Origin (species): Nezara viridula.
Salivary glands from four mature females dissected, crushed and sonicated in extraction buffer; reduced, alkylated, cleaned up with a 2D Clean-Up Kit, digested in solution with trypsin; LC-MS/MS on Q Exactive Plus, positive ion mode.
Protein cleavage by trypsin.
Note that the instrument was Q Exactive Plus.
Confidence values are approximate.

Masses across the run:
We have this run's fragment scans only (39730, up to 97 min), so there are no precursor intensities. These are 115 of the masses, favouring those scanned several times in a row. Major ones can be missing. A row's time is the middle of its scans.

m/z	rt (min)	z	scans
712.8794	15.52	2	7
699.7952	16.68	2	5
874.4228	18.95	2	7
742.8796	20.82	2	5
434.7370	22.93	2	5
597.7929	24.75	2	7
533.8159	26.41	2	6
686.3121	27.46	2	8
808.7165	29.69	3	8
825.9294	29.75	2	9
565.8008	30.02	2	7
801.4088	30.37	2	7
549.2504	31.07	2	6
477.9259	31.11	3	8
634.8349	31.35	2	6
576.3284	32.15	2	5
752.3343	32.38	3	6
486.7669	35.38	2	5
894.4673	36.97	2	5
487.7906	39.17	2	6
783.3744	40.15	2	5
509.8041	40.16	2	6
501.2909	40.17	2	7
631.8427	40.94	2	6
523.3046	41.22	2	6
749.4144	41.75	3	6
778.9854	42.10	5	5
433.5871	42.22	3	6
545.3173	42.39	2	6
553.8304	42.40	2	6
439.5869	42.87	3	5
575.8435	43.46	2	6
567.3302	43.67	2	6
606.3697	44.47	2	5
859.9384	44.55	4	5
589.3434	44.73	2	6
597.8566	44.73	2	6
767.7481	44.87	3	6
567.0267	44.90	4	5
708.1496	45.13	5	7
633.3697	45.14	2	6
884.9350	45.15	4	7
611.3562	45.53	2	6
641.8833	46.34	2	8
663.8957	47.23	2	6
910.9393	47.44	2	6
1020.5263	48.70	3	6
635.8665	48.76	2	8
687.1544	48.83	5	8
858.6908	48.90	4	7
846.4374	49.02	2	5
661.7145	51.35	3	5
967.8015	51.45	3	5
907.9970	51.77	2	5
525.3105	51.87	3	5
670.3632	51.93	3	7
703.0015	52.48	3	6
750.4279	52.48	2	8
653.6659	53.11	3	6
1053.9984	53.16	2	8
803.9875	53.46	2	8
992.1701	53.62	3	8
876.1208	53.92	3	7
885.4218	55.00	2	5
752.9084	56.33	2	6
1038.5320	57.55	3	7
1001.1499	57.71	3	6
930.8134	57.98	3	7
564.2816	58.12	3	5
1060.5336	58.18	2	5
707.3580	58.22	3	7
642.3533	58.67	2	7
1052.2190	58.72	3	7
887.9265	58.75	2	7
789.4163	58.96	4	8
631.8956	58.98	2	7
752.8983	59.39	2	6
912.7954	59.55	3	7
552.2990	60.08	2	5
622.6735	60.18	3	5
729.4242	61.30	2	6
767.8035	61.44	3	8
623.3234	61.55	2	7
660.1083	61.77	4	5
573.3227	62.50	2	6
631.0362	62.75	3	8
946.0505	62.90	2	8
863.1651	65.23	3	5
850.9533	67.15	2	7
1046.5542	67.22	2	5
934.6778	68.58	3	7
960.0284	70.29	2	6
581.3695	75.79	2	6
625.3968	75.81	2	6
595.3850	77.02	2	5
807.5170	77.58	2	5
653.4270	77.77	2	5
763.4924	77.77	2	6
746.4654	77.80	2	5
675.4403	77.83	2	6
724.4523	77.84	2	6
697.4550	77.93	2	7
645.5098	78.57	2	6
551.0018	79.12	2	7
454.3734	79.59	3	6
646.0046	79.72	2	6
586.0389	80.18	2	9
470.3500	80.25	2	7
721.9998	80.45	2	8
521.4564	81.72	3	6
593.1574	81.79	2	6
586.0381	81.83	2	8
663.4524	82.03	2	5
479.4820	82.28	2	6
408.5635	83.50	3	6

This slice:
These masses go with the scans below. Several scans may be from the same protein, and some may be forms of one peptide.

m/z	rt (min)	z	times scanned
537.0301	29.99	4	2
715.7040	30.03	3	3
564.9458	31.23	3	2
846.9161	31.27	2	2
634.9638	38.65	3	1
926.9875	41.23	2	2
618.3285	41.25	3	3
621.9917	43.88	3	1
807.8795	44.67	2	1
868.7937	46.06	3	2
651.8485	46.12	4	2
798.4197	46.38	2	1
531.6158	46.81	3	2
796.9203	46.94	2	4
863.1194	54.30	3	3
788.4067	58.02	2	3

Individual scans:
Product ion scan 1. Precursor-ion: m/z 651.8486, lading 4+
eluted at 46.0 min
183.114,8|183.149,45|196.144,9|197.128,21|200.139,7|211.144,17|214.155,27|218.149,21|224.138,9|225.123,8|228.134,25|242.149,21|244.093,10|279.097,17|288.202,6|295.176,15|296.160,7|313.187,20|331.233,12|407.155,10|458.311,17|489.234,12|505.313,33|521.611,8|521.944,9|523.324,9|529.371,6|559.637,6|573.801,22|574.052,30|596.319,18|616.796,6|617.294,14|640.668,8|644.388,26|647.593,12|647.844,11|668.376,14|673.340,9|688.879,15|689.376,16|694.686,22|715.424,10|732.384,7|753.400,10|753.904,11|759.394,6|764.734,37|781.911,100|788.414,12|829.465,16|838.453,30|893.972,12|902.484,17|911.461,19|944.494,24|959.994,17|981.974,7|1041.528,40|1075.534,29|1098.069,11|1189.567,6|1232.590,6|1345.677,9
Annotation: 218.149 is y2 +AK | 331.233 is y3 +I | 529.371 is y5 +VV | 688.879 is y12^2+ | 753.400 is y13^2+ +E | 781.911 is y14^2+ +G | 521.611 is y14^3+ | 838.453 is y15^2+ +L | 902.484 is y16^2+ +Q | 959.994 is y17^2+ +D | 1041.528 is y18^2+ +Y | 694.686 is y18^3+ | 1098.069 is y19^2+ +I | 732.384 is y19^3+ | 764.734 is y20^3+ +P | 573.801 is y20^4+ | 788.414 is y21^3+ +A | 242.149 is b2 +QL | 313.187 is b3 +A | 523.324 is b5 +PI | 200.139 is y2-H2O | 893.972 is y16-NH3^2+ | 224.138 is b2-H2O | 225.123 is b2-NH3 | 295.176 is b3-H2O | 296.160 is b3-NH3 | 505.313 is b5-H2O | 668.376 is b6-H2O | 911.461 is b8-H2O | 214.155 is a2 | 647.593 is p-NH3^4+ | 183.149 is int(PI-CO) | 211.144 is int(PI) | 244.093 is int(DQ) | 279.097 is int(YD) | 407.155 is int(YDQ) | 489.234 is int(PIYD) | 617.294 is int(PIYDQ) | 521.944 is y14^3+ isotope | 574.052 is y20^4+ isotope | 647.844 is p-NH3^4+ isotope | 689.376 is y12^2+ isotope | 753.904 is y13^2+ isotope
Shortlist:
* QLAPIYDQLGEAFKDRDDVVIAK [0.99]

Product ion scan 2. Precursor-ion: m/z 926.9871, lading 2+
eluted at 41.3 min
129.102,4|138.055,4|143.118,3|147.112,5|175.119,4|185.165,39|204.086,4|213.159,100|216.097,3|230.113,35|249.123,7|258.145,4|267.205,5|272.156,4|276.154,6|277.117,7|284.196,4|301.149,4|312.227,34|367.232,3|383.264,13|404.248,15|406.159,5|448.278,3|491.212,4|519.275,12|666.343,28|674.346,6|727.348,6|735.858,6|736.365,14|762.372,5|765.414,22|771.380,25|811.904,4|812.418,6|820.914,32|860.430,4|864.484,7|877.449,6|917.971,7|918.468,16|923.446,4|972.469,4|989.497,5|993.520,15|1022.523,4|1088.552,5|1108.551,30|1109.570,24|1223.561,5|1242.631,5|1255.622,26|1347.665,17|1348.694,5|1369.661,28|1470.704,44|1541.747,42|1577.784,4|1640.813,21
Annotation: 147.112 is y1 +K | 276.154 is y2 +E | 404.248 is y3 +K | 519.275 is y4 +D | 666.343 is y5 +F | 765.414 is y6 +V | 864.484 is y7 +V | 993.520 is y8 +E | 1108.551 is y9 +D | 1255.622 is y10 +F | 1369.661 is y11 +N | 1470.704 is y12 +T | 735.858 is y12^2+ | 1541.747 is y13 +A | 771.380 is y13^2+ | 1640.813 is y14 +V | 820.914 is y14^2+ | 877.449 is y15^2+ +L | 213.159 is b2 +VL | 312.227 is b3 +V | 383.264 is b4 +A | 989.497 is b9 | 1088.552 is b10 +V | 129.102 is y1-H2O | 258.145 is y2-H2O | 727.348 is y12-NH3^2+ | 762.372 is y13-H2O^2+ | 811.904 is y14-H2O^2+ | 972.469 is b9-NH3 | 185.165 is a2 | 917.971 is p-H2O^2+ | 918.468 is p-NH3^2+ | 216.097 is int(TN) | 284.196 is int(LVA) | 491.212 is int(FDEV)
Shortlist:
* VLVATNFDEVVFDKEK [0.99]

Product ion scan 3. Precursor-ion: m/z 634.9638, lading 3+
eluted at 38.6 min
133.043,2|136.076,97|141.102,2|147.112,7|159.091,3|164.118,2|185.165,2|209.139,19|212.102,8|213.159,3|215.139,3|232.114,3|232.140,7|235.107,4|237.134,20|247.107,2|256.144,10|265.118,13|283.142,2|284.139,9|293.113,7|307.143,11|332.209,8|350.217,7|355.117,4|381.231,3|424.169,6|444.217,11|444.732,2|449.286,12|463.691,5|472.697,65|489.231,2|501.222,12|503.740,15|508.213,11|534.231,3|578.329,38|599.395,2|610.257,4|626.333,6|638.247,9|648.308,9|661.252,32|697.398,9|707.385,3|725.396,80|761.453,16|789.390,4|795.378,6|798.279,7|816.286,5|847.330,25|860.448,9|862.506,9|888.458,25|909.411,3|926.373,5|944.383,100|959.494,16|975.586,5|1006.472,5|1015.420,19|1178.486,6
Annotation: 147.112 is y1 +K | 307.143 is y2 +C(+57.02) | 501.222 is y4 +GH | 661.252 is y5 +C(+57.02) | 847.330 is y6 +W | 424.169 is y6^2+ | 944.383 is y7 +P | 472.697 is y7^2+ | 1015.420 is y8 +A | 508.213 is y8^2+ | 1178.486 is y9 +Y | 237.134 is b2 +HV | 350.217 is b3 +L | 449.286 is b4 +V | 578.329 is b5 +E | 725.396 is b6 +F | 888.458 is b7 +Y | 444.732 is b7^2+ | 959.494 is b8 +A | 332.209 is b3-H2O | 707.385 is b6-H2O | 209.139 is a2 | 697.398 is a6 | 185.165 is int(VL-CO) | 213.159 is int(VL) | 235.107 is int(YA) | 256.144 is int(PW-CO) | 284.139 is int(PW) | 355.117 is int(C(+57.02)GH) | 638.247 is int(PWC(+57.02)GH) | 798.279 is int(PWC(+57.02)GHC(+57.02)) | 133.043 is imm C(cam) | 136.076 is imm Y | 159.091 is imm W
Shortlist:
* HVLVEFYAPWC(+57.02)GHC(+57.02)K [0.99]

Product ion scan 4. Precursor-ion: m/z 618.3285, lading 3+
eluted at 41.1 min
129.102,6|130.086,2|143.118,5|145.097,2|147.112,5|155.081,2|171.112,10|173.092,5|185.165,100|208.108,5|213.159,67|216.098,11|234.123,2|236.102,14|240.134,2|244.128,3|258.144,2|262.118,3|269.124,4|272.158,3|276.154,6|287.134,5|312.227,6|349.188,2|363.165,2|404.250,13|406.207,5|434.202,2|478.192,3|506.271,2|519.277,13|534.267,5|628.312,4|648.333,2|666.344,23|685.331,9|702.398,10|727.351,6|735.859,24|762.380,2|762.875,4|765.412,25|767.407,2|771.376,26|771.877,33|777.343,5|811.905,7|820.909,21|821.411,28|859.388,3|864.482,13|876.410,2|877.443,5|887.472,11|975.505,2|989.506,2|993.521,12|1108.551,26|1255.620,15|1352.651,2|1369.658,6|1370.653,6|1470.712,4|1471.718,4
Same neutral mass as scan 2, at another charge and at about the same time. Shared peaks include that scan's y9, y10, y11, y12, y12^2+, y13^2+, y14^2+ and y15^2+.
Annotation: 147.112 is y1 +K | 276.154 is y2 +E | 404.250 is y3 +K | 519.277 is y4 +D | 666.344 is y5 +F | 765.412 is y6 +V | 864.482 is y7 +V | 993.521 is y8 +E | 1108.551 is y9 +D | 1255.620 is y10 +F | 628.312 is y10^2+ | 1369.658 is y11 +N | 685.331 is y11^2+ | 1470.712 is y12 +T | 735.859 is y12^2+ | 771.376 is y13^2+ +A | 820.909 is y14^2+ +V | 877.443 is y15^2+ +L | 213.159 is b2 +VL | 312.227 is b3 +V | 129.102 is y1-H2O | 130.086 is y1-NH3 | 258.144 is y2-H2O | 648.333 is y5-H2O | 975.505 is y8-H2O | 727.351 is y12-NH3^2+ | 811.905 is y14-H2O^2+ | 185.165 is a2 | 143.118 is int(VA-CO) | 145.097 is int(AT-CO) | 155.081 is int(AT-H2O) | 171.112 is int(VA) | 173.092 is int(AT) | 216.098 is int(TN) | 234.123 is int(NF-CO) | 244.128 is int(DK) | 262.118 is int(NF) | 269.124 is int(ATN-H2O) | 272.158 is int(VAT) | 287.134 is int(ATN) | 363.165 is int(TNF) | 434.202 is int(ATNF) | 478.192 is int(TNFD) | 771.877 is y13^2+ isotope | 821.411 is y14^2+ isotope | 1370.653 is y11 isotope | 1471.718 is y12 isotope
Shortlist:
* VLVATNFDEVVFDKEK [0.99]

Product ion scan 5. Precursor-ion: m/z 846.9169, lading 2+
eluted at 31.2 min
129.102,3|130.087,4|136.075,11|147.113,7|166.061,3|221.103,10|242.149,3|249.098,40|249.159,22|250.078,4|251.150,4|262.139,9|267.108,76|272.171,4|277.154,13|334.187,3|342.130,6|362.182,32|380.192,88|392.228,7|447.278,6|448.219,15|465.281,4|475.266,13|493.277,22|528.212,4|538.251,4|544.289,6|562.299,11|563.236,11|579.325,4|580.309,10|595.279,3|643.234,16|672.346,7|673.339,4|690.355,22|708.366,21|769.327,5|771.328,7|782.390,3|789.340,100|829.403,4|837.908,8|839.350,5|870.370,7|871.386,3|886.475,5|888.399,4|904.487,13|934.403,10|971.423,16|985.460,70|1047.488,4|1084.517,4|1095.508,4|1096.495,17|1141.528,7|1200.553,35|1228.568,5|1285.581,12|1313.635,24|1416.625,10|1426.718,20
Annotation: 147.113 is y1 +K | 262.139 is y2 +D | 448.219 is y3 +W | 789.340 is y6 +PED | 985.460 is y8 +PV | 1200.553 is y10 +SQ | 1313.635 is y11 +L | 1426.718 is y12 +L | 782.390 is y13^2+ +H | 267.108 is b2 +EH | 380.192 is b3 +L | 493.277 is b4 +L | 580.309 is b5 +S | 708.366 is b6 +Q | 904.487 is b8 +PV | 129.102 is y1-H2O | 130.087 is y1-NH3 | 771.328 is y6-H2O | 871.386 is y7-NH3 | 1095.508 is y9-H2O | 1096.495 is y9-NH3 | 249.098 is b2-H2O | 362.182 is b3-H2O | 475.266 is b4-H2O | 562.299 is b5-H2O | 690.355 is b6-H2O | 886.475 is b8-H2O | 465.281 is a4 | 837.908 is p-H2O^2+ | 251.150 is int(HL) | 342.130 is int(PED) | 528.212 is int(PEDW) | 538.251 is int(PVPED) | 643.234 is int(PEDWD)
Shortlist:
* EHLLSQPVPEDWDK [0.99]

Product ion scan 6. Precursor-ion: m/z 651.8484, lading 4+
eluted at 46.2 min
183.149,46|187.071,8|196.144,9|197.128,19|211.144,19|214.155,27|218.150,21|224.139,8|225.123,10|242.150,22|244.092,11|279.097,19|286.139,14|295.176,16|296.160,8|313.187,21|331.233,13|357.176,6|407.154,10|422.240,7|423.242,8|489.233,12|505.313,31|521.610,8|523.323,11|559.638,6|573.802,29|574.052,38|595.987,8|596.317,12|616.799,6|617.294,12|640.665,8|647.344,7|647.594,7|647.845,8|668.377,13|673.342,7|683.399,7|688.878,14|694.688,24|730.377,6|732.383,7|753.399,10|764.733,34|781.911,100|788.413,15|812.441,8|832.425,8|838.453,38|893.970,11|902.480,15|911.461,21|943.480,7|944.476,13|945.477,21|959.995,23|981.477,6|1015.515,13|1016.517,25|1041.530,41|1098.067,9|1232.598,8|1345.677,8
The same precursor as scan 1 and at about the same time. The peaks in common include that scan's y17^2+, y18^2+, y18^3+, y19^2+, y19^3+, y20^3+, y20^4+ and y21^3+.
Annotation: 218.150 is y2 +AK | 331.233 is y3 +I | 688.878 is y12^2+ | 753.399 is y13^2+ +E | 781.911 is y14^2+ +G | 521.610 is y14^3+ | 838.453 is y15^2+ +L | 902.480 is y16^2+ +Q | 959.995 is y17^2+ +D | 1041.530 is y18^2+ +Y | 694.688 is y18^3+ | 1098.067 is y19^2+ +I | 732.383 is y19^3+ | 764.733 is y20^3+ +P | 573.802 is y20^4+ | 788.413 is y21^3+ +A | 242.150 is b2 +QL | 313.187 is b3 +A | 523.323 is b5 +PI | 893.970 is y16-NH3^2+ | 224.139 is b2-H2O | 225.123 is b2-NH3 | 295.176 is b3-H2O | 296.160 is b3-NH3 | 505.313 is b5-H2O | 668.377 is b6-H2O | 911.461 is b8-H2O | 214.155 is a2 | 647.344 is p-H2O^4+ | 647.594 is p-NH3^4+ | 183.149 is int(PI-CO) | 187.071 is int(GE) | 211.144 is int(PI) | 244.092 is int(DQ) | 279.097 is int(YD) | 357.176 is int(DQL) | 407.154 is int(YDQ) | 489.233 is int(PIYD) | 617.294 is int(PIYDQ) | 730.377 is int(PIYDQL) | 574.052 is y20^4+ isotope | 647.845 is p-NH3^4+ isotope
Shortlist:
* QLAPIYDQLGEAFKDRDDVVIAK [0.99]

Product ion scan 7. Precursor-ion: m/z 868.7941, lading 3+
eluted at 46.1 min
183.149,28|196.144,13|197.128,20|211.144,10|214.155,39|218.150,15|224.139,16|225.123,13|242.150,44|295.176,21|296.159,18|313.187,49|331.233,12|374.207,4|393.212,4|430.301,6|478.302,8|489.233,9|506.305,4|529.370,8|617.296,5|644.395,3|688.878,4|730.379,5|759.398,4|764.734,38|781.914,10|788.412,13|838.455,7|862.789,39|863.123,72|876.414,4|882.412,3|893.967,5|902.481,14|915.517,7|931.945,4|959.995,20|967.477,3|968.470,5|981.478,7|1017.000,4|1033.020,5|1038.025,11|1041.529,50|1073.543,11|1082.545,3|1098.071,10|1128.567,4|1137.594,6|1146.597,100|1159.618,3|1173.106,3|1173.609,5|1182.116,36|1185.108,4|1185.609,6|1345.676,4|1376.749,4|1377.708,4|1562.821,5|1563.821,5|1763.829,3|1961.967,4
The same neutral mass as scan 6, in a different charge state and at about the same time. Shared peaks include that scan's y14^2+, y15^2+, y16^2+, y17^2+, y18^2+, y19^2+, y20^3+ and y21^3+.
Annotation: 218.150 is y2 +AK | 331.233 is y3 +I | 430.301 is y4 +V | 529.370 is y5 +V | 644.395 is y6 +D | 915.517 is y8 +RD | 1376.749 is y12 | 688.878 is y12^2+ | 1562.821 is y14 +GE | 781.914 is y14^2+ | 838.455 is y15^2+ +L | 902.481 is y16^2+ +Q | 959.995 is y17^2+ +D | 1041.529 is y18^2+ +Y | 1098.071 is y19^2+ +I | 1146.597 is y20^2+ +P | 764.734 is y20^3+ | 1182.116 is y21^2+ +A | 788.412 is y21^3+ | 242.150 is b2 +QL | 313.187 is b3 +A | 893.967 is y16-NH3^2+ | 1033.020 is y18-NH3^2+ | 1173.106 is y21-H2O^2+ | 1173.609 is y21-NH3^2+ | 224.139 is b2-H2O | 225.123 is b2-NH3 | 295.176 is b3-H2O | 296.159 is b3-NH3 | 393.212 is b4-NH3 | 1082.545 is b10-NH3 | 1128.567 is b20-H2O^2+ | 1185.108 is b21-H2O^2+ | 1185.609 is b21-NH3^2+ | 214.155 is a2 | 862.789 is p-H2O^3+ | 863.123 is p-NH3^3+ | 183.149 is int(PI-CO) | 211.144 is int(PI) | 374.207 is int(PIY) | 489.233 is int(PIYD) | 617.296 is int(PIYDQ) | 730.379 is int(PIYDQL) | 1563.821 is y14 isotope
Shortlist:
* QLAPIYDQLGEAFKDRDDVVIAK [0.99]

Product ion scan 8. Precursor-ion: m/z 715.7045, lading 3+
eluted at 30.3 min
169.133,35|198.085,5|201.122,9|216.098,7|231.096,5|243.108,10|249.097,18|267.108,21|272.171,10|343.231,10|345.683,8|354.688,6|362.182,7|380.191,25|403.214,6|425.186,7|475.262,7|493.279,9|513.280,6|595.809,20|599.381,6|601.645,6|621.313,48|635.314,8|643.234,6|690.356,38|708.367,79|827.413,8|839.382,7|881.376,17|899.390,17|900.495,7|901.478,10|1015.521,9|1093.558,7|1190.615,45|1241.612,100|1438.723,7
Relative to scan 5, the neutral mass is about 452.27 Da heavier. Recurring here: that scan's b2, b3, b4 and b6. Shifted by that mass: that scan's y1 to 599.381 (y5 here), y3 to 900.495 (y7 here), y6 to 1241.612 (y10 here).
Annotation: 343.231 is y3 +PVK | 599.381 is y5 +KQ | 900.495 is y7 +WD | 1015.521 is y8 +D | 1241.612 is y10 +PE | 621.313 is y10^2+ | 267.108 is b2 +EH | 380.191 is b3 +L | 493.279 is b4 +L | 708.367 is b6 +SQ | 354.688 is b6^2+ | 403.214 is b7^2+ +P | 249.097 is b2-H2O | 362.182 is b3-H2O | 475.262 is b4-H2O | 690.356 is b6-H2O | 345.683 is b6-H2O^2+ | 198.085 is int(SQ-H2O) | 201.122 is int(LS) | 216.098 is int(SQ) | 643.234 is int(PEDWD)
Shortlist:
* EHLLSQPVPEDWDKQPVK [0.99]

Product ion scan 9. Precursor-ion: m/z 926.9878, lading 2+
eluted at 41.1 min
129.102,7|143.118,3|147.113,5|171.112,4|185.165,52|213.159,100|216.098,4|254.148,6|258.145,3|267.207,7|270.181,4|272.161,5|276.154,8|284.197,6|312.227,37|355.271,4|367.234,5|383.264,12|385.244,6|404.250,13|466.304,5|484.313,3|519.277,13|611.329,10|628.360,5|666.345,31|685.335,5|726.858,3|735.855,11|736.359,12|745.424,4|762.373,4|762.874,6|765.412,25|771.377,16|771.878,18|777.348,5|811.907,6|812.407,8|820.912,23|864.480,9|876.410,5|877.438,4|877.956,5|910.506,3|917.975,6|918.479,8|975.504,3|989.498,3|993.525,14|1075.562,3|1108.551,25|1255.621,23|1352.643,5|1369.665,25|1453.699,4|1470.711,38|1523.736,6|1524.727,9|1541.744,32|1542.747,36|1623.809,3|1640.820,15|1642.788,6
Same precursor as scan 2 and at about the same time. Recurring here: that scan's y10, y11, y12, y12^2+, y13, y13^2+, y14 and y14^2+.
Annotation: 147.113 is y1 +K | 276.154 is y2 +E | 404.250 is y3 +K | 519.277 is y4 +D | 666.345 is y5 +F | 765.412 is y6 +V | 864.480 is y7 +V | 993.525 is y8 +E | 1108.551 is y9 +D | 1255.621 is y10 +F | 1369.665 is y11 +N | 685.335 is y11^2+ | 1470.711 is y12 +T | 735.855 is y12^2+ | 1541.744 is y13 +A | 771.377 is y13^2+ | 1640.820 is y14 +V | 820.912 is y14^2+ | 213.159 is b2 +VL | 312.227 is b3 +V | 383.264 is b4 +A | 484.313 is b5 +T | 745.424 is b7 +NF | 989.498 is b9 +DE | 129.102 is y1-H2O | 258.145 is y2-H2O | 975.504 is y8-H2O | 1352.643 is y11-NH3 | 726.858 is y12-H2O^2+ | 1523.736 is y13-H2O | 1524.727 is y13-NH3 | 762.373 is y13-H2O^2+ | 811.907 is y14-H2O^2+ | 466.304 is b5-H2O | 185.165 is a2 | 355.271 is a4 | 917.975 is p-H2O^2+ | 918.479 is p-NH3^2+ | 143.118 is int(VA-CO) | 171.112 is int(VA) | 216.098 is int(TN) | 254.148 is int(VAT-H2O) | 272.161 is int(VAT) | 284.197 is int(LVA) | 385.244 is int(LVAT) | 736.359 is y12^2+ isotope | 762.874 is y13-H2O^2+ isotope | 771.878 is y13^2+ isotope | 812.407 is y14-H2O^2+ isotope | 1542.747 is y13 isotope
Shortlist:
* VLVATNFDEVVFDKEK [0.99]

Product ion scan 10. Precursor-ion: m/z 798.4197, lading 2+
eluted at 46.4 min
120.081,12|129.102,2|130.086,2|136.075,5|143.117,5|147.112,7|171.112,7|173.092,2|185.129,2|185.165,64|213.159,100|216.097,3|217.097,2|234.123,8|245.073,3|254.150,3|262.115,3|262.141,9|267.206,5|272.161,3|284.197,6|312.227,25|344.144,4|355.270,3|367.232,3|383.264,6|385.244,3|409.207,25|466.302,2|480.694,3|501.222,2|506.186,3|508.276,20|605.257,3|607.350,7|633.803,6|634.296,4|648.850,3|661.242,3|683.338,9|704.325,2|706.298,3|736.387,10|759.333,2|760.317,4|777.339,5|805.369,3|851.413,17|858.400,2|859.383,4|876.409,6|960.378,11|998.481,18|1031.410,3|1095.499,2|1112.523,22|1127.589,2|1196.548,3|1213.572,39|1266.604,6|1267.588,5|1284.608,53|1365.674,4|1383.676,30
Compared with scan 2, this peptide measures about 257.13 Da lighter. Recurring here: scan 2's b2, b3, b4 and y1. Shifted by that mass: that scan's y4 to 262.141 (y2 here), y5 to 409.207 (y3 here), y6 to 508.276 (y4 here), y8 to 736.387 (y6 here), y9 to 851.413 (y7 here).
Annotation: 147.112 is y1 +K | 262.141 is y2 +D | 409.207 is y3 +F | 508.276 is y4 +V | 736.387 is y6 +EV | 851.413 is y7 +D | 998.481 is y8 +F | 1112.523 is y9 +N | 1213.572 is y10 +T | 1284.608 is y11 +A | 1383.676 is y12 +V | 213.159 is b2 +VL | 312.227 is b3 +V | 383.264 is b4 +A | 129.102 is y1-H2O | 130.086 is y1-NH3 | 1095.499 is y9-NH3 | 1196.548 is y10-NH3 | 1266.604 is y11-H2O | 1267.588 is y11-NH3 | 633.803 is y11-H2O^2+ | 634.296 is y11-NH3^2+ | 1365.674 is y12-H2O | 683.338 is y12-H2O^2+ | 466.302 is b5-H2O | 185.165 is a2 | 355.270 is a4 | 143.117 is int(VA-CO) | 171.112 is int(VA) | 173.092 is int(AT) | 216.097 is int(TN) | 254.150 is int(VAT-H2O) | 272.161 is int(VAT) | 284.197 is int(LVA) | 344.144 is int(DEV) | 385.244 is int(LVAT) | 506.186 is int(NFDE) | 120.081 is imm F
Shortlist:
* VLVATNFDEVVFDK [0.99]

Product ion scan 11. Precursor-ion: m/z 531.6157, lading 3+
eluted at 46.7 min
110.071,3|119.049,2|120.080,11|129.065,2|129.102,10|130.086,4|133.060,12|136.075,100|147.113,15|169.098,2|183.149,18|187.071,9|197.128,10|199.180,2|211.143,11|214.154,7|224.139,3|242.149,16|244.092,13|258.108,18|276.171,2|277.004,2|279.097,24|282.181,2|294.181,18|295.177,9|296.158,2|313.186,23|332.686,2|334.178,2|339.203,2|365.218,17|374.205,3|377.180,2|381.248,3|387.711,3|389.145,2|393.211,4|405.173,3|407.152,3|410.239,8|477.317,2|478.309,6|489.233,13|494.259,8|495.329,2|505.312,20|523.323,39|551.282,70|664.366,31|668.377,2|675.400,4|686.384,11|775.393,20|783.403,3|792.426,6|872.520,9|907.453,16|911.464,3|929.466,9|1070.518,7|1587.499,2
Relative to scan 7, the neutral mass is about 1011.54 Da lighter. The peaks in common include scan 7's b2 and b3. Moved by the same mass, divided by the ion's charge: that scan's y12 to 365.218 (y3 here), y14 to 551.282 (y5 here), y15^2+ to 332.686 (y6^2+ here).
Annotation: 147.113 is y1 +K | 294.181 is y2 +F | 365.218 is y3 +A | 494.259 is y4 +E | 551.282 is y5 +G | 664.366 is y6 +L | 332.686 is y6^2+ | 792.426 is y7 +Q | 907.453 is y8 +D | 1070.518 is y9 +Y | 242.149 is b2 +QL | 313.186 is b3 +A | 410.239 is b4 +P | 523.323 is b5 +I | 686.384 is b6 +Y | 929.466 is b8 +DQ | 129.102 is y1-H2O | 130.086 is y1-NH3 | 276.171 is y2-H2O | 775.393 is y7-NH3 | 387.711 is y7-H2O^2+ | 224.139 is b2-H2O | 295.177 is b3-H2O | 296.158 is b3-NH3 | 393.211 is b4-NH3 | 505.312 is b5-H2O | 668.377 is b6-H2O | 783.403 is b7-H2O | 911.464 is b8-H2O | 214.154 is a2 | 495.329 is a5 | 169.098 is int(AP) | 183.149 is int(PI-CO) | 187.071 is int(GE) | 211.143 is int(PI) | 244.092 is int(DQ) | 258.108 is int(GEA) | 279.097 is int(YD) | 282.181 is int(LAP) | 374.205 is int(PIY) | 405.173 is int(GEAF) | 407.152 is int(YDQ) | 489.233 is int(PIYD) | 120.080 is imm F | 136.075 is imm Y
Shortlist:
* QLAPIYDQLGEAFK [0.99]

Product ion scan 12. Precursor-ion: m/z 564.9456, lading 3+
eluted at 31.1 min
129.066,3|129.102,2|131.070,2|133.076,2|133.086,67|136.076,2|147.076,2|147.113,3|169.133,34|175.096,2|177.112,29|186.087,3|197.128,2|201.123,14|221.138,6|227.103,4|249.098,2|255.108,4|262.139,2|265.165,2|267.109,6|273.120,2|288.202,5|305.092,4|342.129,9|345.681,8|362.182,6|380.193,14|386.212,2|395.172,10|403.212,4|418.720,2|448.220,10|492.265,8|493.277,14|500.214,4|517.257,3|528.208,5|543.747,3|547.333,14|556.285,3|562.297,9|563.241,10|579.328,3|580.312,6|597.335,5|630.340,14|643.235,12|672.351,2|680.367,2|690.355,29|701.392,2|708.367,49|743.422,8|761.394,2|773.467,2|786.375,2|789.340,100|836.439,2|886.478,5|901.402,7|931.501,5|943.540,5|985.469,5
The same neutral mass as scan 5, in a different charge state and at about the same time. Recurring here: scan 5's b4, b5, b6, y1, y2, y3, y6 and y8.
Annotation: 147.113 is y1 +K | 262.139 is y2 +D | 448.220 is y3 +W | 563.241 is y4 +D | 789.340 is y6 +PE | 395.172 is y6^2+ | 985.469 is y8 +PV | 267.109 is b2 +EH | 380.193 is b3 +L | 493.277 is b4 +L | 580.312 is b5 +S | 708.367 is b6 +Q | 403.212 is b7^2+ +P | 129.102 is y1-H2O | 273.120 is y4-H2O^2+ | 249.098 is b2-H2O | 362.182 is b3-H2O | 562.297 is b5-H2O | 690.355 is b6-H2O | 345.681 is b6-H2O^2+ | 886.478 is b8-H2O | 492.265 is b9-H2O^2+ | 169.133 is int(PV-CO) | 197.128 is int(PV) | 201.123 is int(LS) | 227.103 is int(PE) | 342.129 is int(PED) | 528.208 is int(PEDW) | 643.235 is int(PEDWD)
Shortlist:
* EHLLSQPVPEDWDK [0.99]

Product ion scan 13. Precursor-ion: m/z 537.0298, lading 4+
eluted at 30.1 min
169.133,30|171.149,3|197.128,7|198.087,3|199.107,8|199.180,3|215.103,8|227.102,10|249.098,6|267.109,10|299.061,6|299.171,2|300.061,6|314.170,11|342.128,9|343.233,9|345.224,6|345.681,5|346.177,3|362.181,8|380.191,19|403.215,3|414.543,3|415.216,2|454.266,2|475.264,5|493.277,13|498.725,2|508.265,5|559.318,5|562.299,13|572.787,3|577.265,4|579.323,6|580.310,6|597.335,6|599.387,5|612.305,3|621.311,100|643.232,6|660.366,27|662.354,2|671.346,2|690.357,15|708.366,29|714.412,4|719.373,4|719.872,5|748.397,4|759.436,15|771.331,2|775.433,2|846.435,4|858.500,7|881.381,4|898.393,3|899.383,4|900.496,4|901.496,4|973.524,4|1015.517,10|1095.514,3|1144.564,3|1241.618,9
The same neutral mass as scan 8, at another charge and at about the same time. Shared peaks include scan 8's b6, b7^2+, y3, y5, y7, y8, y10 and y10^2+.
Annotation: 343.233 is y3 +PVK | 599.387 is y5 +KQ | 714.412 is y6 +D | 900.496 is y7 +W | 1015.517 is y8 +D | 508.265 is y8^2+ | 1144.564 is y9 +E | 572.787 is y9^2+ | 1241.618 is y10 +P | 621.311 is y10^2+ | 414.543 is y10^3+ | 719.373 is y12^2+ +PV | 267.109 is b2 +EH | 380.191 is b3 +L | 493.277 is b4 +L | 580.310 is b5 +S | 708.366 is b6 +Q | 403.215 is b7^2+ +P | 454.266 is y4-NH3 | 612.305 is y10-H2O^2+ | 249.098 is b2-H2O | 362.181 is b3-H2O | 475.264 is b4-H2O | 562.299 is b5-H2O | 690.357 is b6-H2O | 345.681 is b6-H2O^2+ | 346.177 is b6-NH3^2+ | 169.133 is int(PV-CO) | 197.128 is int(PV) | 199.107 is int(PE-CO) | 227.102 is int(PE) | 342.128 is int(PED) | 643.232 is int(PEDWD) | 771.331 is int(PEDWDK) | 719.872 is y12^2+ isotope | 901.496 is y7 isotope
Shortlist:
* EHLLSQPVPEDWDKQPVK [0.99]

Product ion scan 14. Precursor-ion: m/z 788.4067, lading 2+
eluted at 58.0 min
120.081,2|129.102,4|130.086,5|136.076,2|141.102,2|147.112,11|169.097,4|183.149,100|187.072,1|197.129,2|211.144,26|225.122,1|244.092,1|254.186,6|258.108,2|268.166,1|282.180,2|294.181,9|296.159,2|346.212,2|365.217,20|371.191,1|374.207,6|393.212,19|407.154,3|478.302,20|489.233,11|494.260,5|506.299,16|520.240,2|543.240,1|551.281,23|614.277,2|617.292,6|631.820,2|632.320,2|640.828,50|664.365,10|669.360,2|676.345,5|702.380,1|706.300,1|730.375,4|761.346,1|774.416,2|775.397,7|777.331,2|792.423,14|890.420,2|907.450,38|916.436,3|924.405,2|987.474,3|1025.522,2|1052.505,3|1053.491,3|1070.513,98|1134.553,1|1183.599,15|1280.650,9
Relative to scan 11, this peptide measures about 17.03 Da lighter. Shared peaks include scan 11's y2, y3, y4, y5, y6, y7, y8 and y9. Moved by the same mass: that scan's b2 to 225.122, b3 to 296.159, b4 to 393.212, b5 to 506.299, b6 to 669.360.
Annotation: 147.112 is y1 +K | 294.181 is y2 +F | 365.217 is y3 +A | 494.260 is y4 +E | 551.281 is y5 +G | 664.365 is y6 +L | 792.423 is y7 +Q | 907.450 is y8 +D | 1070.513 is y9 +Y | 1183.599 is y10 +I | 1280.650 is y11 +P | 640.828 is y11^2+ | 676.345 is y12^2+ +A | 225.122 is b2 +(-17.03)-QL | 296.159 is b3 +A | 393.212 is b4 +P | 506.299 is b5 +I | 669.360 is b6 +Y | 1025.522 is b9 +DQL | 129.102 is y1-H2O | 130.086 is y1-NH3 | 774.416 is y7-H2O | 775.397 is y7-NH3 | 890.420 is y8-NH3 | 1052.505 is y9-H2O | 1053.491 is y9-NH3 | 631.820 is y11-H2O^2+ | 632.320 is y11-NH3^2+ | 197.129 is a2 | 268.166 is a3 | 478.302 is a5 | 141.102 is int(AP-CO) | 169.097 is int(AP) | 183.149 is int(PI-CO) | 187.072 is int(GE) | 211.144 is int(PI) | 244.092 is int(DQ) | 258.108 is int(GEA) | 282.180 is int(LAP) | 371.191 is int(LGEA) | 374.207 is int(PIY) | 407.154 is int(YDQ) | 489.233 is int(PIYD) | 520.240 is int(IYDQ) | 617.292 is int(PIYDQ) | 730.375 is int(PIYDQL) | 120.081 is imm F | 136.076 is imm Y
Shortlist:
* (-17.03)-QLAPIYDQLGEAFK [0.99]

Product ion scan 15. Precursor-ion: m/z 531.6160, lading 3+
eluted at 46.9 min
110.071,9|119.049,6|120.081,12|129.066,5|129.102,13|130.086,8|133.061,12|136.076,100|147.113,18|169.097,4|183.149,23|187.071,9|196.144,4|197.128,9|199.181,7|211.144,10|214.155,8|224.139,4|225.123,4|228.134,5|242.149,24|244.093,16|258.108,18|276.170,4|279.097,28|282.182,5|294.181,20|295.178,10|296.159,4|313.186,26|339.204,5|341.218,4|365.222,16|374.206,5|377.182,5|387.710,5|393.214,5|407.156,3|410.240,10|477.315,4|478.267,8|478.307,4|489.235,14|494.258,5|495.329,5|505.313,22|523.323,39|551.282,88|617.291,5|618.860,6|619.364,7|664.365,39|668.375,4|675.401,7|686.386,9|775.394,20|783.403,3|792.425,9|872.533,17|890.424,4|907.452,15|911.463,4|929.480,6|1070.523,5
The same precursor as scan 11 and at about the same time. Shared peaks include scan 11's y2, y3, y4, y5, y6, y7, y8 and y9.
Annotation: 147.113 is y1 +K | 294.181 is y2 +F | 365.222 is y3 +A | 494.258 is y4 +E | 551.282 is y5 +G | 664.365 is y6 +L | 792.425 is y7 +Q | 907.452 is y8 +D | 1070.523 is y9 +Y | 242.149 is b2 +QL | 313.186 is b3 +A | 410.240 is b4 +P | 523.323 is b5 +I | 686.386 is b6 +Y | 929.480 is b8 +DQ | 129.102 is y1-H2O | 130.086 is y1-NH3 | 276.170 is y2-H2O | 775.394 is y7-NH3 | 387.710 is y7-H2O^2+ | 890.424 is y8-NH3 | 224.139 is b2-H2O | 225.123 is b2-NH3 | 295.178 is b3-H2O | 296.159 is b3-NH3 | 393.214 is b4-NH3 | 505.313 is b5-H2O | 668.375 is b6-H2O | 783.403 is b7-H2O | 911.463 is b8-H2O | 214.155 is a2 | 495.329 is a5 | 169.097 is int(AP) | 183.149 is int(PI-CO) | 187.071 is int(GE) | 211.144 is int(PI) | 244.093 is int(DQ) | 258.108 is int(GEA) | 279.097 is int(YD) | 282.182 is int(LAP) | 374.206 is int(PIY) | 407.156 is int(YDQ) | 489.235 is int(PIYD) | 617.291 is int(PIYDQ) | 120.081 is imm F | 136.076 is imm Y
Shortlist:
* QLAPIYDQLGEAFK [0.99]

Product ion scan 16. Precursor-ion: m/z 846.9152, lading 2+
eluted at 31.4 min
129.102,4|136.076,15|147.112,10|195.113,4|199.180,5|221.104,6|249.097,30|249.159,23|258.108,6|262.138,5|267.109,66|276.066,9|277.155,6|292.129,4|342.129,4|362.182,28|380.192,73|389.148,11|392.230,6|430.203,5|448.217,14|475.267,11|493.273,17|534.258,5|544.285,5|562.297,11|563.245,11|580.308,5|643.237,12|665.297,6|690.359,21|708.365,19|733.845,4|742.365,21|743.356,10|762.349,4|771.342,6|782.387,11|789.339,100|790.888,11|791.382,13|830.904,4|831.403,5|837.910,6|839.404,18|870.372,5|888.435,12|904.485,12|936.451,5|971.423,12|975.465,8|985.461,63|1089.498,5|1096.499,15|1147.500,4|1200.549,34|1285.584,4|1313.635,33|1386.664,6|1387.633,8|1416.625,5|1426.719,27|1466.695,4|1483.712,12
The same neutral mass as scan 12, at another charge and at about the same time. The peaks in common include that scan's b5, b6, y1, y2, y3, y4, y6 and y8.
Annotation: 147.112 is y1 +K | 262.138 is y2 +D | 448.217 is y3 +W | 563.245 is y4 +D | 789.339 is y6 +PE | 985.461 is y8 +PV | 1200.549 is y10 +SQ | 1313.635 is y11 +L | 1426.719 is y12 +L | 782.387 is y13^2+ +H | 267.109 is b2 +EH | 380.192 is b3 +L | 493.273 is b4 +L | 580.308 is b5 +S | 708.365 is b6 +Q | 904.485 is b8 +PV | 129.102 is y1-H2O | 430.203 is y3-H2O | 1096.499 is y9-NH3 | 249.097 is b2-H2O | 362.182 is b3-H2O | 475.267 is b4-H2O | 562.297 is b5-H2O | 690.359 is b6-H2O | 837.910 is p-H2O^2+ | 342.129 is int(PED) | 643.237 is int(PEDWD)
Shortlist:
* EHLLSQPVPEDWDK [0.99]

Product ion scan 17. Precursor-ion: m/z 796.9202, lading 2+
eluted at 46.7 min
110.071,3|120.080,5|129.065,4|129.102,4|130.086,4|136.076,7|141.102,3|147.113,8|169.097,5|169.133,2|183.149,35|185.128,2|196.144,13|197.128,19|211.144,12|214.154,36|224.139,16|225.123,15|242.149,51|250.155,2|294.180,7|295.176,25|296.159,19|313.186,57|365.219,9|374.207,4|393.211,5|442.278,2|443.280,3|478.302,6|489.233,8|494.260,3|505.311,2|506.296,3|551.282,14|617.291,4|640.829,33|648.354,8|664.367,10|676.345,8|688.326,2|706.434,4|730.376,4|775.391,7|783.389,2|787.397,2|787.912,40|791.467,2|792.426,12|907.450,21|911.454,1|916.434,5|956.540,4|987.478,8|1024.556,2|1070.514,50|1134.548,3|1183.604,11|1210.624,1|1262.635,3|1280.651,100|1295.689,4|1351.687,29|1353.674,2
The same neutral mass as scan 15, in a different charge state and at about the same time. The peaks in common include scan 15's y2, y3, y4, y5, y6, y7, y8 and y9.
Annotation: 147.113 is y1 +K | 294.180 is y2 +F | 365.219 is y3 +A | 494.260 is y4 +E | 551.282 is y5 +G | 664.367 is y6 +L | 792.426 is y7 +Q | 907.450 is y8 +D | 1070.514 is y9 +Y | 1183.604 is y10 +I | 1280.651 is y11 +P | 640.829 is y11^2+ | 1351.687 is y12 +A | 676.345 is y12^2+ | 242.149 is b2 +QL | 313.186 is b3 +A | 129.102 is y1-H2O | 130.086 is y1-NH3 | 775.391 is y7-NH3 | 1262.635 is y11-H2O | 224.139 is b2-H2O | 225.123 is b2-NH3 | 295.176 is b3-H2O | 296.159 is b3-NH3 | 393.211 is b4-NH3 | 505.311 is b5-H2O | 506.296 is b5-NH3 | 911.454 is b8-H2O | 214.154 is a2 | 787.912 is p-H2O^2+ | 141.102 is int(AP-CO) | 169.097 is int(AP) | 183.149 is int(PI-CO) | 185.128 is int(LA) | 211.144 is int(PI) | 374.207 is int(PIY) | 489.233 is int(PIYD) | 617.291 is int(PIYDQ) | 730.376 is int(PIYDQL) | 120.080 is imm F | 136.076 is imm Y
Shortlist:
* QLAPIYDQLGEAFK [0.99]

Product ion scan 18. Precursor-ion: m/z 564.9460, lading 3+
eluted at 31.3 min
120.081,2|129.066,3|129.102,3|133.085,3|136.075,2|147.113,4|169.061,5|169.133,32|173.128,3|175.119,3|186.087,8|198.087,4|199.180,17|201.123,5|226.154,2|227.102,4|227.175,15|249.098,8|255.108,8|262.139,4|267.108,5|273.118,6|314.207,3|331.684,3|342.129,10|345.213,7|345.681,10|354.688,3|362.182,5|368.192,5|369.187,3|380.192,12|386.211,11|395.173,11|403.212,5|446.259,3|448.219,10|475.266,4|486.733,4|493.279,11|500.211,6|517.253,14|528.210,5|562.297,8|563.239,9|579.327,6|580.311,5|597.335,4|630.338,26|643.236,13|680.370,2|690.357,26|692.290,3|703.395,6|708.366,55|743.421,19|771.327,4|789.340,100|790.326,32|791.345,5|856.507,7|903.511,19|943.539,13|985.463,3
Same neutral mass as scan 16, at another charge and at about the same time. Recurring here: that scan's b5, b6, y1, y2, y3, y4, y6 and y8.
Annotation: 147.113 is y1 +K | 262.139 is y2 +D | 448.219 is y3 +W | 563.239 is y4 +D | 692.290 is y5 +E | 789.340 is y6 +P | 395.173 is y6^2+ | 985.463 is y8 +PV | 267.108 is b2 +EH | 380.192 is b3 +L | 493.279 is b4 +L | 580.311 is b5 +S | 708.366 is b6 +Q | 354.688 is b6^2+ | 403.212 is b7^2+ +P | 129.102 is y1-H2O | 273.118 is y4-H2O^2+ | 771.327 is y6-H2O | 249.098 is b2-H2O | 362.182 is b3-H2O | 475.266 is b4-H2O | 562.297 is b5-H2O | 690.357 is b6-H2O | 345.681 is b6-H2O^2+ | 680.370 is a6 | 173.128 is int(LS-CO) | 199.180 is int(LL-CO) | 201.123 is int(LS) | 227.102 is int(PE) | 227.175 is int(LL) | 314.207 is int(LLS) | 342.129 is int(PED) | 528.210 is int(PEDW) | 643.236 is int(PEDWD)
Shortlist:
* EHLLSQPVPEDWDK [0.99]

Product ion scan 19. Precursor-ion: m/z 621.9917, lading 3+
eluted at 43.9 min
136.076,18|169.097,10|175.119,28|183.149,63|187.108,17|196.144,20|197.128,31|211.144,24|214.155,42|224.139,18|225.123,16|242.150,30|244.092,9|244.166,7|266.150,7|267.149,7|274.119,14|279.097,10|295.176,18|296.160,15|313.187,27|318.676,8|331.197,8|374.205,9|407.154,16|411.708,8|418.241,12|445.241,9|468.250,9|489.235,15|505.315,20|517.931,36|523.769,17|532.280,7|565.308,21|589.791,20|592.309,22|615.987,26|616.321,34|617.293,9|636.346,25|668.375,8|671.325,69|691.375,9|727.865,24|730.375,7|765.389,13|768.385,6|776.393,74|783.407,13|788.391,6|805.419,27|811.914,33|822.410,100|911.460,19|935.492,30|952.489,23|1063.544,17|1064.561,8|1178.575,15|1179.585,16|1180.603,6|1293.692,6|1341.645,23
Compared with scan 15, this peptide measures about 271.13 Da heavier. Recurring here: scan 15's b2 and b3. Moved by the same mass: that scan's y1 to 418.241 (y3 here), y2 to 565.308 (y4 here), y3 to 636.346 (y5 here), y4 to 765.389 (y6 here), y5 to 822.410 (y7 here).
Annotation: 175.119 is y1 +R | 418.241 is y3 +KD | 565.308 is y4 +F | 636.346 is y5 +A | 318.676 is y5^2+ | 765.389 is y6 +E | 822.410 is y7 +G | 411.708 is y7^2+ | 935.492 is y8 +L | 468.250 is y8^2+ | 1063.544 is y9 +Q | 532.280 is y9^2+ | 1178.575 is y10 +D | 589.791 is y10^2+ | 1341.645 is y11 +Y | 671.325 is y11^2+ | 727.865 is y12^2+ +I | 776.393 is y13^2+ +P | 517.931 is y13^3+ | 811.914 is y14^2+ +A | 242.150 is b2 +QL | 313.187 is b3 +A | 523.769 is y9-NH3^2+ | 224.139 is b2-H2O | 225.123 is b2-NH3 | 295.176 is b3-H2O | 296.160 is b3-NH3 | 505.315 is b5-H2O | 668.375 is b6-H2O | 783.407 is b7-H2O | 911.460 is b8-H2O | 214.155 is a2 | 615.987 is p-H2O^3+ | 616.321 is p-NH3^3+ | 169.097 is int(AP) | 183.149 is int(PI-CO) | 211.144 is int(PI) | 244.092 is int(DQ) | 279.097 is int(YD) | 374.205 is int(PIY) | 407.154 is int(YDQ) | 489.235 is int(PIYD) | 617.293 is int(PIYDQ) | 730.375 is int(PIYDQL) | 136.076 is imm Y | 1179.585 is y10 isotope
Shortlist:
* QLAPIYDQLGEAFKDR [0.99]
Probable second peptide in the scan: GSFFNVFNSPK, 2+, precursor 622.31. Ions: 244.166 is y2 | 331.197 is y3 | 445.241 is y4 | 592.309 is y5 | 691.375 is y6 | 805.419 is y7 | 952.489 is y8

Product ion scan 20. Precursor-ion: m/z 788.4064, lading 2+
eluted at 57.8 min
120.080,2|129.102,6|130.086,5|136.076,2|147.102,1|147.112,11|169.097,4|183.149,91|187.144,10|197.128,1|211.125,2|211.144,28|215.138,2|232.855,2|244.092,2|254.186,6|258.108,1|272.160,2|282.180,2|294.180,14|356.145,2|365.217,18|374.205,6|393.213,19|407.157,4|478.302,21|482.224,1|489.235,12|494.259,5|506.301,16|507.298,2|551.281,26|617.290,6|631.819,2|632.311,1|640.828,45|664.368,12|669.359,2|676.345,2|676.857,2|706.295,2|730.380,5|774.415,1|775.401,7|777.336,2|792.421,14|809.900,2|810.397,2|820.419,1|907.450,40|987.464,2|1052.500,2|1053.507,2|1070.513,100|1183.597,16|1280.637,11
The same precursor as scan 14 and at about the same time. Shared peaks include scan 14's y6, y7, y8, y9, y10, y11, y11^2+ and y12^2+.
Annotation: 147.112 is y1 +K | 294.180 is y2 +F | 365.217 is y3 +A | 494.259 is y4 +E | 551.281 is y5 +G | 664.368 is y6 +L | 792.421 is y7 +Q | 907.450 is y8 +D | 1070.513 is y9 +Y | 1183.597 is y10 +I | 1280.637 is y11 +P | 640.828 is y11^2+ | 676.345 is y12^2+ +A | 393.213 is b4 | 506.301 is b5 +I | 669.359 is b6 +Y | 129.102 is y1-H2O | 130.086 is y1-NH3 | 774.415 is y7-H2O | 775.401 is y7-NH3 | 1052.500 is y9-H2O | 631.819 is y11-H2O^2+ | 632.311 is y11-NH3^2+ | 197.128 is a2 | 478.302 is a5 | 169.097 is int(AP) | 183.149 is int(PI-CO) | 211.144 is int(PI) | 244.092 is int(DQ) | 258.108 is int(GEA) | 282.180 is int(LAP) | 374.205 is int(PIY) | 407.157 is int(YDQ) | 489.235 is int(PIYD) | 617.290 is int(PIYDQ) | 730.380 is int(PIYDQL) | 120.080 is imm F | 136.076 is imm Y | 1053.507 is y9-H2O isotope
Shortlist:
* (-17.03)-QLAPIYDQLGEAFK [0.99]

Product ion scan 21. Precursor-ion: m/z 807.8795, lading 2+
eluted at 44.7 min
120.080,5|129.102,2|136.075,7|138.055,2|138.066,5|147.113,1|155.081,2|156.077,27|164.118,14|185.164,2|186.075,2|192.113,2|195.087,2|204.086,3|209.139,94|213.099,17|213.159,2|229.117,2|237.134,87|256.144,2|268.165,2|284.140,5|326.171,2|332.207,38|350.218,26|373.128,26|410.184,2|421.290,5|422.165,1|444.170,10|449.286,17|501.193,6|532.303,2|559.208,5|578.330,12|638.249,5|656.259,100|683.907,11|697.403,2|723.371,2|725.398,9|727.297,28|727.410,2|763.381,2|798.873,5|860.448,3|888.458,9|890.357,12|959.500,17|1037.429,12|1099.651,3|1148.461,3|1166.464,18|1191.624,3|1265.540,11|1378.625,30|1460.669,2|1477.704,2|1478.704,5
Against scan 3, this peptide measures about 288.13 Da lighter. Shared peaks include that scan's b2, b3, b4, b5, b6, b7 and b8. Moved by the same mass: that scan's y4 to 213.099 (y2 here), y5 to 373.128 (y3 here), y6 to 559.208 (y4 here), y7 to 656.259 (y5 here), y8 to 727.297 (y6 here).
Annotation: 156.077 is y1 +H | 213.099 is y2 +G | 373.128 is y3 +C(+57.02) | 559.208 is y4 +W | 656.259 is y5 +P | 727.297 is y6 +A | 890.357 is y7 +Y | 1037.429 is y8 +F | 1166.464 is y9 +E | 1265.540 is y10 +V | 1378.625 is y11 +L | 1477.704 is y12 +V | 237.134 is b2 +HV | 350.218 is b3 +L | 449.286 is b4 +V | 578.330 is b5 +E | 725.398 is b6 +F | 888.458 is b7 +Y | 959.500 is b8 +A | 138.066 is y1-H2O | 195.087 is y2-H2O | 1148.461 is y9-H2O | 332.207 is b3-H2O | 209.139 is a2 | 421.290 is a4 | 697.403 is a6 | 798.873 is p-H2O^2+ | 185.164 is int(VL-CO) | 213.159 is int(VL) | 229.117 is int(VE) | 256.144 is int(PW-CO) | 284.140 is int(PW) | 444.170 is int(PWC(+57.02)) | 501.193 is int(PWC(+57.02)G) | 120.080 is imm F | 136.075 is imm Y
Shortlist:
* HVLVEFYAPWC(+57.02)GH [0.99]

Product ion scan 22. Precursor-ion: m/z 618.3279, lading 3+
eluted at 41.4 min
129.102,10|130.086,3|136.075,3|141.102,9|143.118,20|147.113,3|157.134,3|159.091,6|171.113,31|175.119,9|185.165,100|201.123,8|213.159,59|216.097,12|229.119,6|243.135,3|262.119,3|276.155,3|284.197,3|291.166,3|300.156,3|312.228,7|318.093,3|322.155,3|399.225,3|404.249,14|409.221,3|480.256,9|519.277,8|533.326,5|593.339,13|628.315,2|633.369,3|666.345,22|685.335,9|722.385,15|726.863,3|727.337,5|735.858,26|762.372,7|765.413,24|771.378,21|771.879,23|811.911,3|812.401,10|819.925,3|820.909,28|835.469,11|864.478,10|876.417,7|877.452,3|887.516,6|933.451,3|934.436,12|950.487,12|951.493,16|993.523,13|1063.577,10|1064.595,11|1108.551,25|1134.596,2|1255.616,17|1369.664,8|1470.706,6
Same neutral mass as scan 9, in a different charge state and at about the same time. The peaks in common include that scan's y9, y10, y11, y11^2+, y12, y12^2+, y13^2+ and y14^2+.
Annotation: 147.113 is y1 +K | 276.155 is y2 +E | 404.249 is y3 +K | 519.277 is y4 +D | 666.345 is y5 +F | 765.413 is y6 +V | 864.478 is y7 +V | 993.523 is y8 +E | 1108.551 is y9 +D | 1255.616 is y10 +F | 628.315 is y10^2+ | 1369.664 is y11 +N | 685.335 is y11^2+ | 1470.706 is y12 +T | 735.858 is y12^2+ | 771.378 is y13^2+ +A | 820.909 is y14^2+ +V | 877.452 is y15^2+ +L | 213.159 is b2 +VL | 312.228 is b3 +V | 129.102 is y1-H2O | 130.086 is y1-NH3 | 762.372 is y13-H2O^2+ | 811.911 is y14-H2O^2+ | 812.401 is y14-NH3^2+ | 185.165 is a2 | 143.118 is int(VA-CO) | 171.113 is int(VA) | 201.123 is int(EV-CO) | 216.097 is int(TN) | 229.119 is int(EV) | 262.119 is int(NF) | 284.197 is int(LVA) | 771.879 is y13^2+ isotope
Shortlist:
* VLVATNFDEVVFDKEK [0.99]

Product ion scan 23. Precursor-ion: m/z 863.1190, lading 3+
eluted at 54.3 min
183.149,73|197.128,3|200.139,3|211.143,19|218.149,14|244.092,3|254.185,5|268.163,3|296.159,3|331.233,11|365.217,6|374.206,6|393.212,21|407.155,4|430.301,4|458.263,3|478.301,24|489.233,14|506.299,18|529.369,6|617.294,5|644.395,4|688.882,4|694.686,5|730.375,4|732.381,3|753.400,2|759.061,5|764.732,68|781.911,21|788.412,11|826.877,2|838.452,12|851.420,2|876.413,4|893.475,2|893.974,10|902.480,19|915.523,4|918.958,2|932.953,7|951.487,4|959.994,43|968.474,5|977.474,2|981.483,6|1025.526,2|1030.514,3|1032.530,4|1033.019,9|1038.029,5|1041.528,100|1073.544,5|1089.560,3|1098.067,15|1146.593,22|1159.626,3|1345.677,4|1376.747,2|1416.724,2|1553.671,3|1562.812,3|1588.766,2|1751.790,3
Compared with scan 7, this peptide measures about 17.03 Da lighter. Recurring here: that scan's y15^2+, y16^2+, y17^2+, y18^2+, y19^2+, y20^2+, y20^3+ and y21^3+. Shifted by that mass: scan 7's b3 to 296.159.
Annotation: 218.149 is y2 +AK | 331.233 is y3 +I | 430.301 is y4 +V | 529.369 is y5 +V | 644.395 is y6 +D | 915.523 is y8 +RD | 458.263 is y8^2+ | 1376.747 is y12 | 688.882 is y12^2+ | 753.400 is y13^2+ +E | 1562.812 is y14 +G | 781.911 is y14^2+ | 838.452 is y15^2+ +L | 902.480 is y16^2+ +Q | 959.994 is y17^2+ +D | 1041.528 is y18^2+ +Y | 1098.067 is y19^2+ +I | 1146.593 is y20^2+ +P | 764.732 is y20^3+ | 788.412 is y21^3+ +A | 296.159 is b3 +(-17.03)-QLA | 393.212 is b4 +P | 506.299 is b5 +I | 1025.526 is b9 | 200.139 is y2-H2O | 893.475 is y16-H2O^2+ | 893.974 is y16-NH3^2+ | 951.487 is y17-NH3^2+ | 1033.019 is y18-NH3^2+ | 1089.560 is y19-NH3^2+ | 197.128 is a2 | 268.163 is a3 | 365.217 is a4 | 478.301 is a5 | 183.149 is int(PI-CO) | 211.143 is int(PI) | 244.092 is int(DQ) | 374.206 is int(PIY) | 407.155 is int(YDQ) | 489.233 is int(PIYD) | 617.294 is int(PIYDQ) | 730.375 is int(PIYDQL)
Shortlist:
* (-17.03)-QLAPIYDQLGEAFKDRDDVVIAK [0.99]

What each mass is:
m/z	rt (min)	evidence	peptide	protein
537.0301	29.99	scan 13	EHLLSQPVPEDWDKQPVK	Protein disulfide-isomerase (A0A9P0HDX3)
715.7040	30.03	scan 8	EHLLSQPVPEDWDKQPVK	Protein disulfide-isomerase (A0A9P0HDX3)
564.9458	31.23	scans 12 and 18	EHLLSQPVPEDWDK	Protein disulfide-isomerase (A0A9P0HDX3)
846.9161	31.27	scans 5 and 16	EHLLSQPVPEDWDK	Protein disulfide-isomerase (A0A9P0HDX3)
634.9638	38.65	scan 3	HVLVEFYAPWC(+57.02)GHC(+57.02)K	Protein disulfide-isomerase (A0A9P0HDX3)
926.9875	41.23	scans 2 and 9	VLVATNFDEVVFDKEK	Protein disulfide-isomerase (A0A9P0HDX3)
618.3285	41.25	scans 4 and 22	VLVATNFDEVVFDKEK	Protein disulfide-isomerase (A0A9P0HDX3)
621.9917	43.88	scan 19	QLAPIYDQLGEAFKDR	Protein disulfide-isomerase (A0A9P0HDX3)
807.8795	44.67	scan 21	HVLVEFYAPWC(+57.02)GH	Protein disulfide-isomerase (A0A9P0HDX3)
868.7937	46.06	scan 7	QLAPIYDQLGEAFKDRDDVVIAK	Protein disulfide-isomerase (A0A9P0HDX3)
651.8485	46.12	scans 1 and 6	QLAPIYDQLGEAFKDRDDVVIAK	Protein disulfide-isomerase (A0A9P0HDX3)
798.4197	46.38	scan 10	VLVATNFDEVVFDK	Protein disulfide-isomerase (A0A9P0HDX3)
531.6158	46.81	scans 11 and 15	QLAPIYDQLGEAFK	Protein disulfide-isomerase (A0A9P0HDX3)
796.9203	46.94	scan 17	QLAPIYDQLGEAFK	Protein disulfide-isomerase (A0A9P0HDX3)
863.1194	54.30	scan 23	(-17.03)-QLAPIYDQLGEAFKDRDDVVIAK	Protein disulfide-isomerase (A0A9P0HDX3)
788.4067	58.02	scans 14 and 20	(-17.03)-QLAPIYDQLGEAFK	Protein disulfide-isomerase (A0A9P0HDX3)

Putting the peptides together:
- Scans 1, 2, 3, 4, 5, 6, 7, 8, 9, 10, 11, 12, 13, 14, 15, 16, 17, 18, 19, 20, 21, 22 and 23: 9 peptides of Protein disulfide-isomerase (NEZAVI_LOCUS9495, A0A9P0HDX3). These scans cover residues 354-425 of its 505 residues.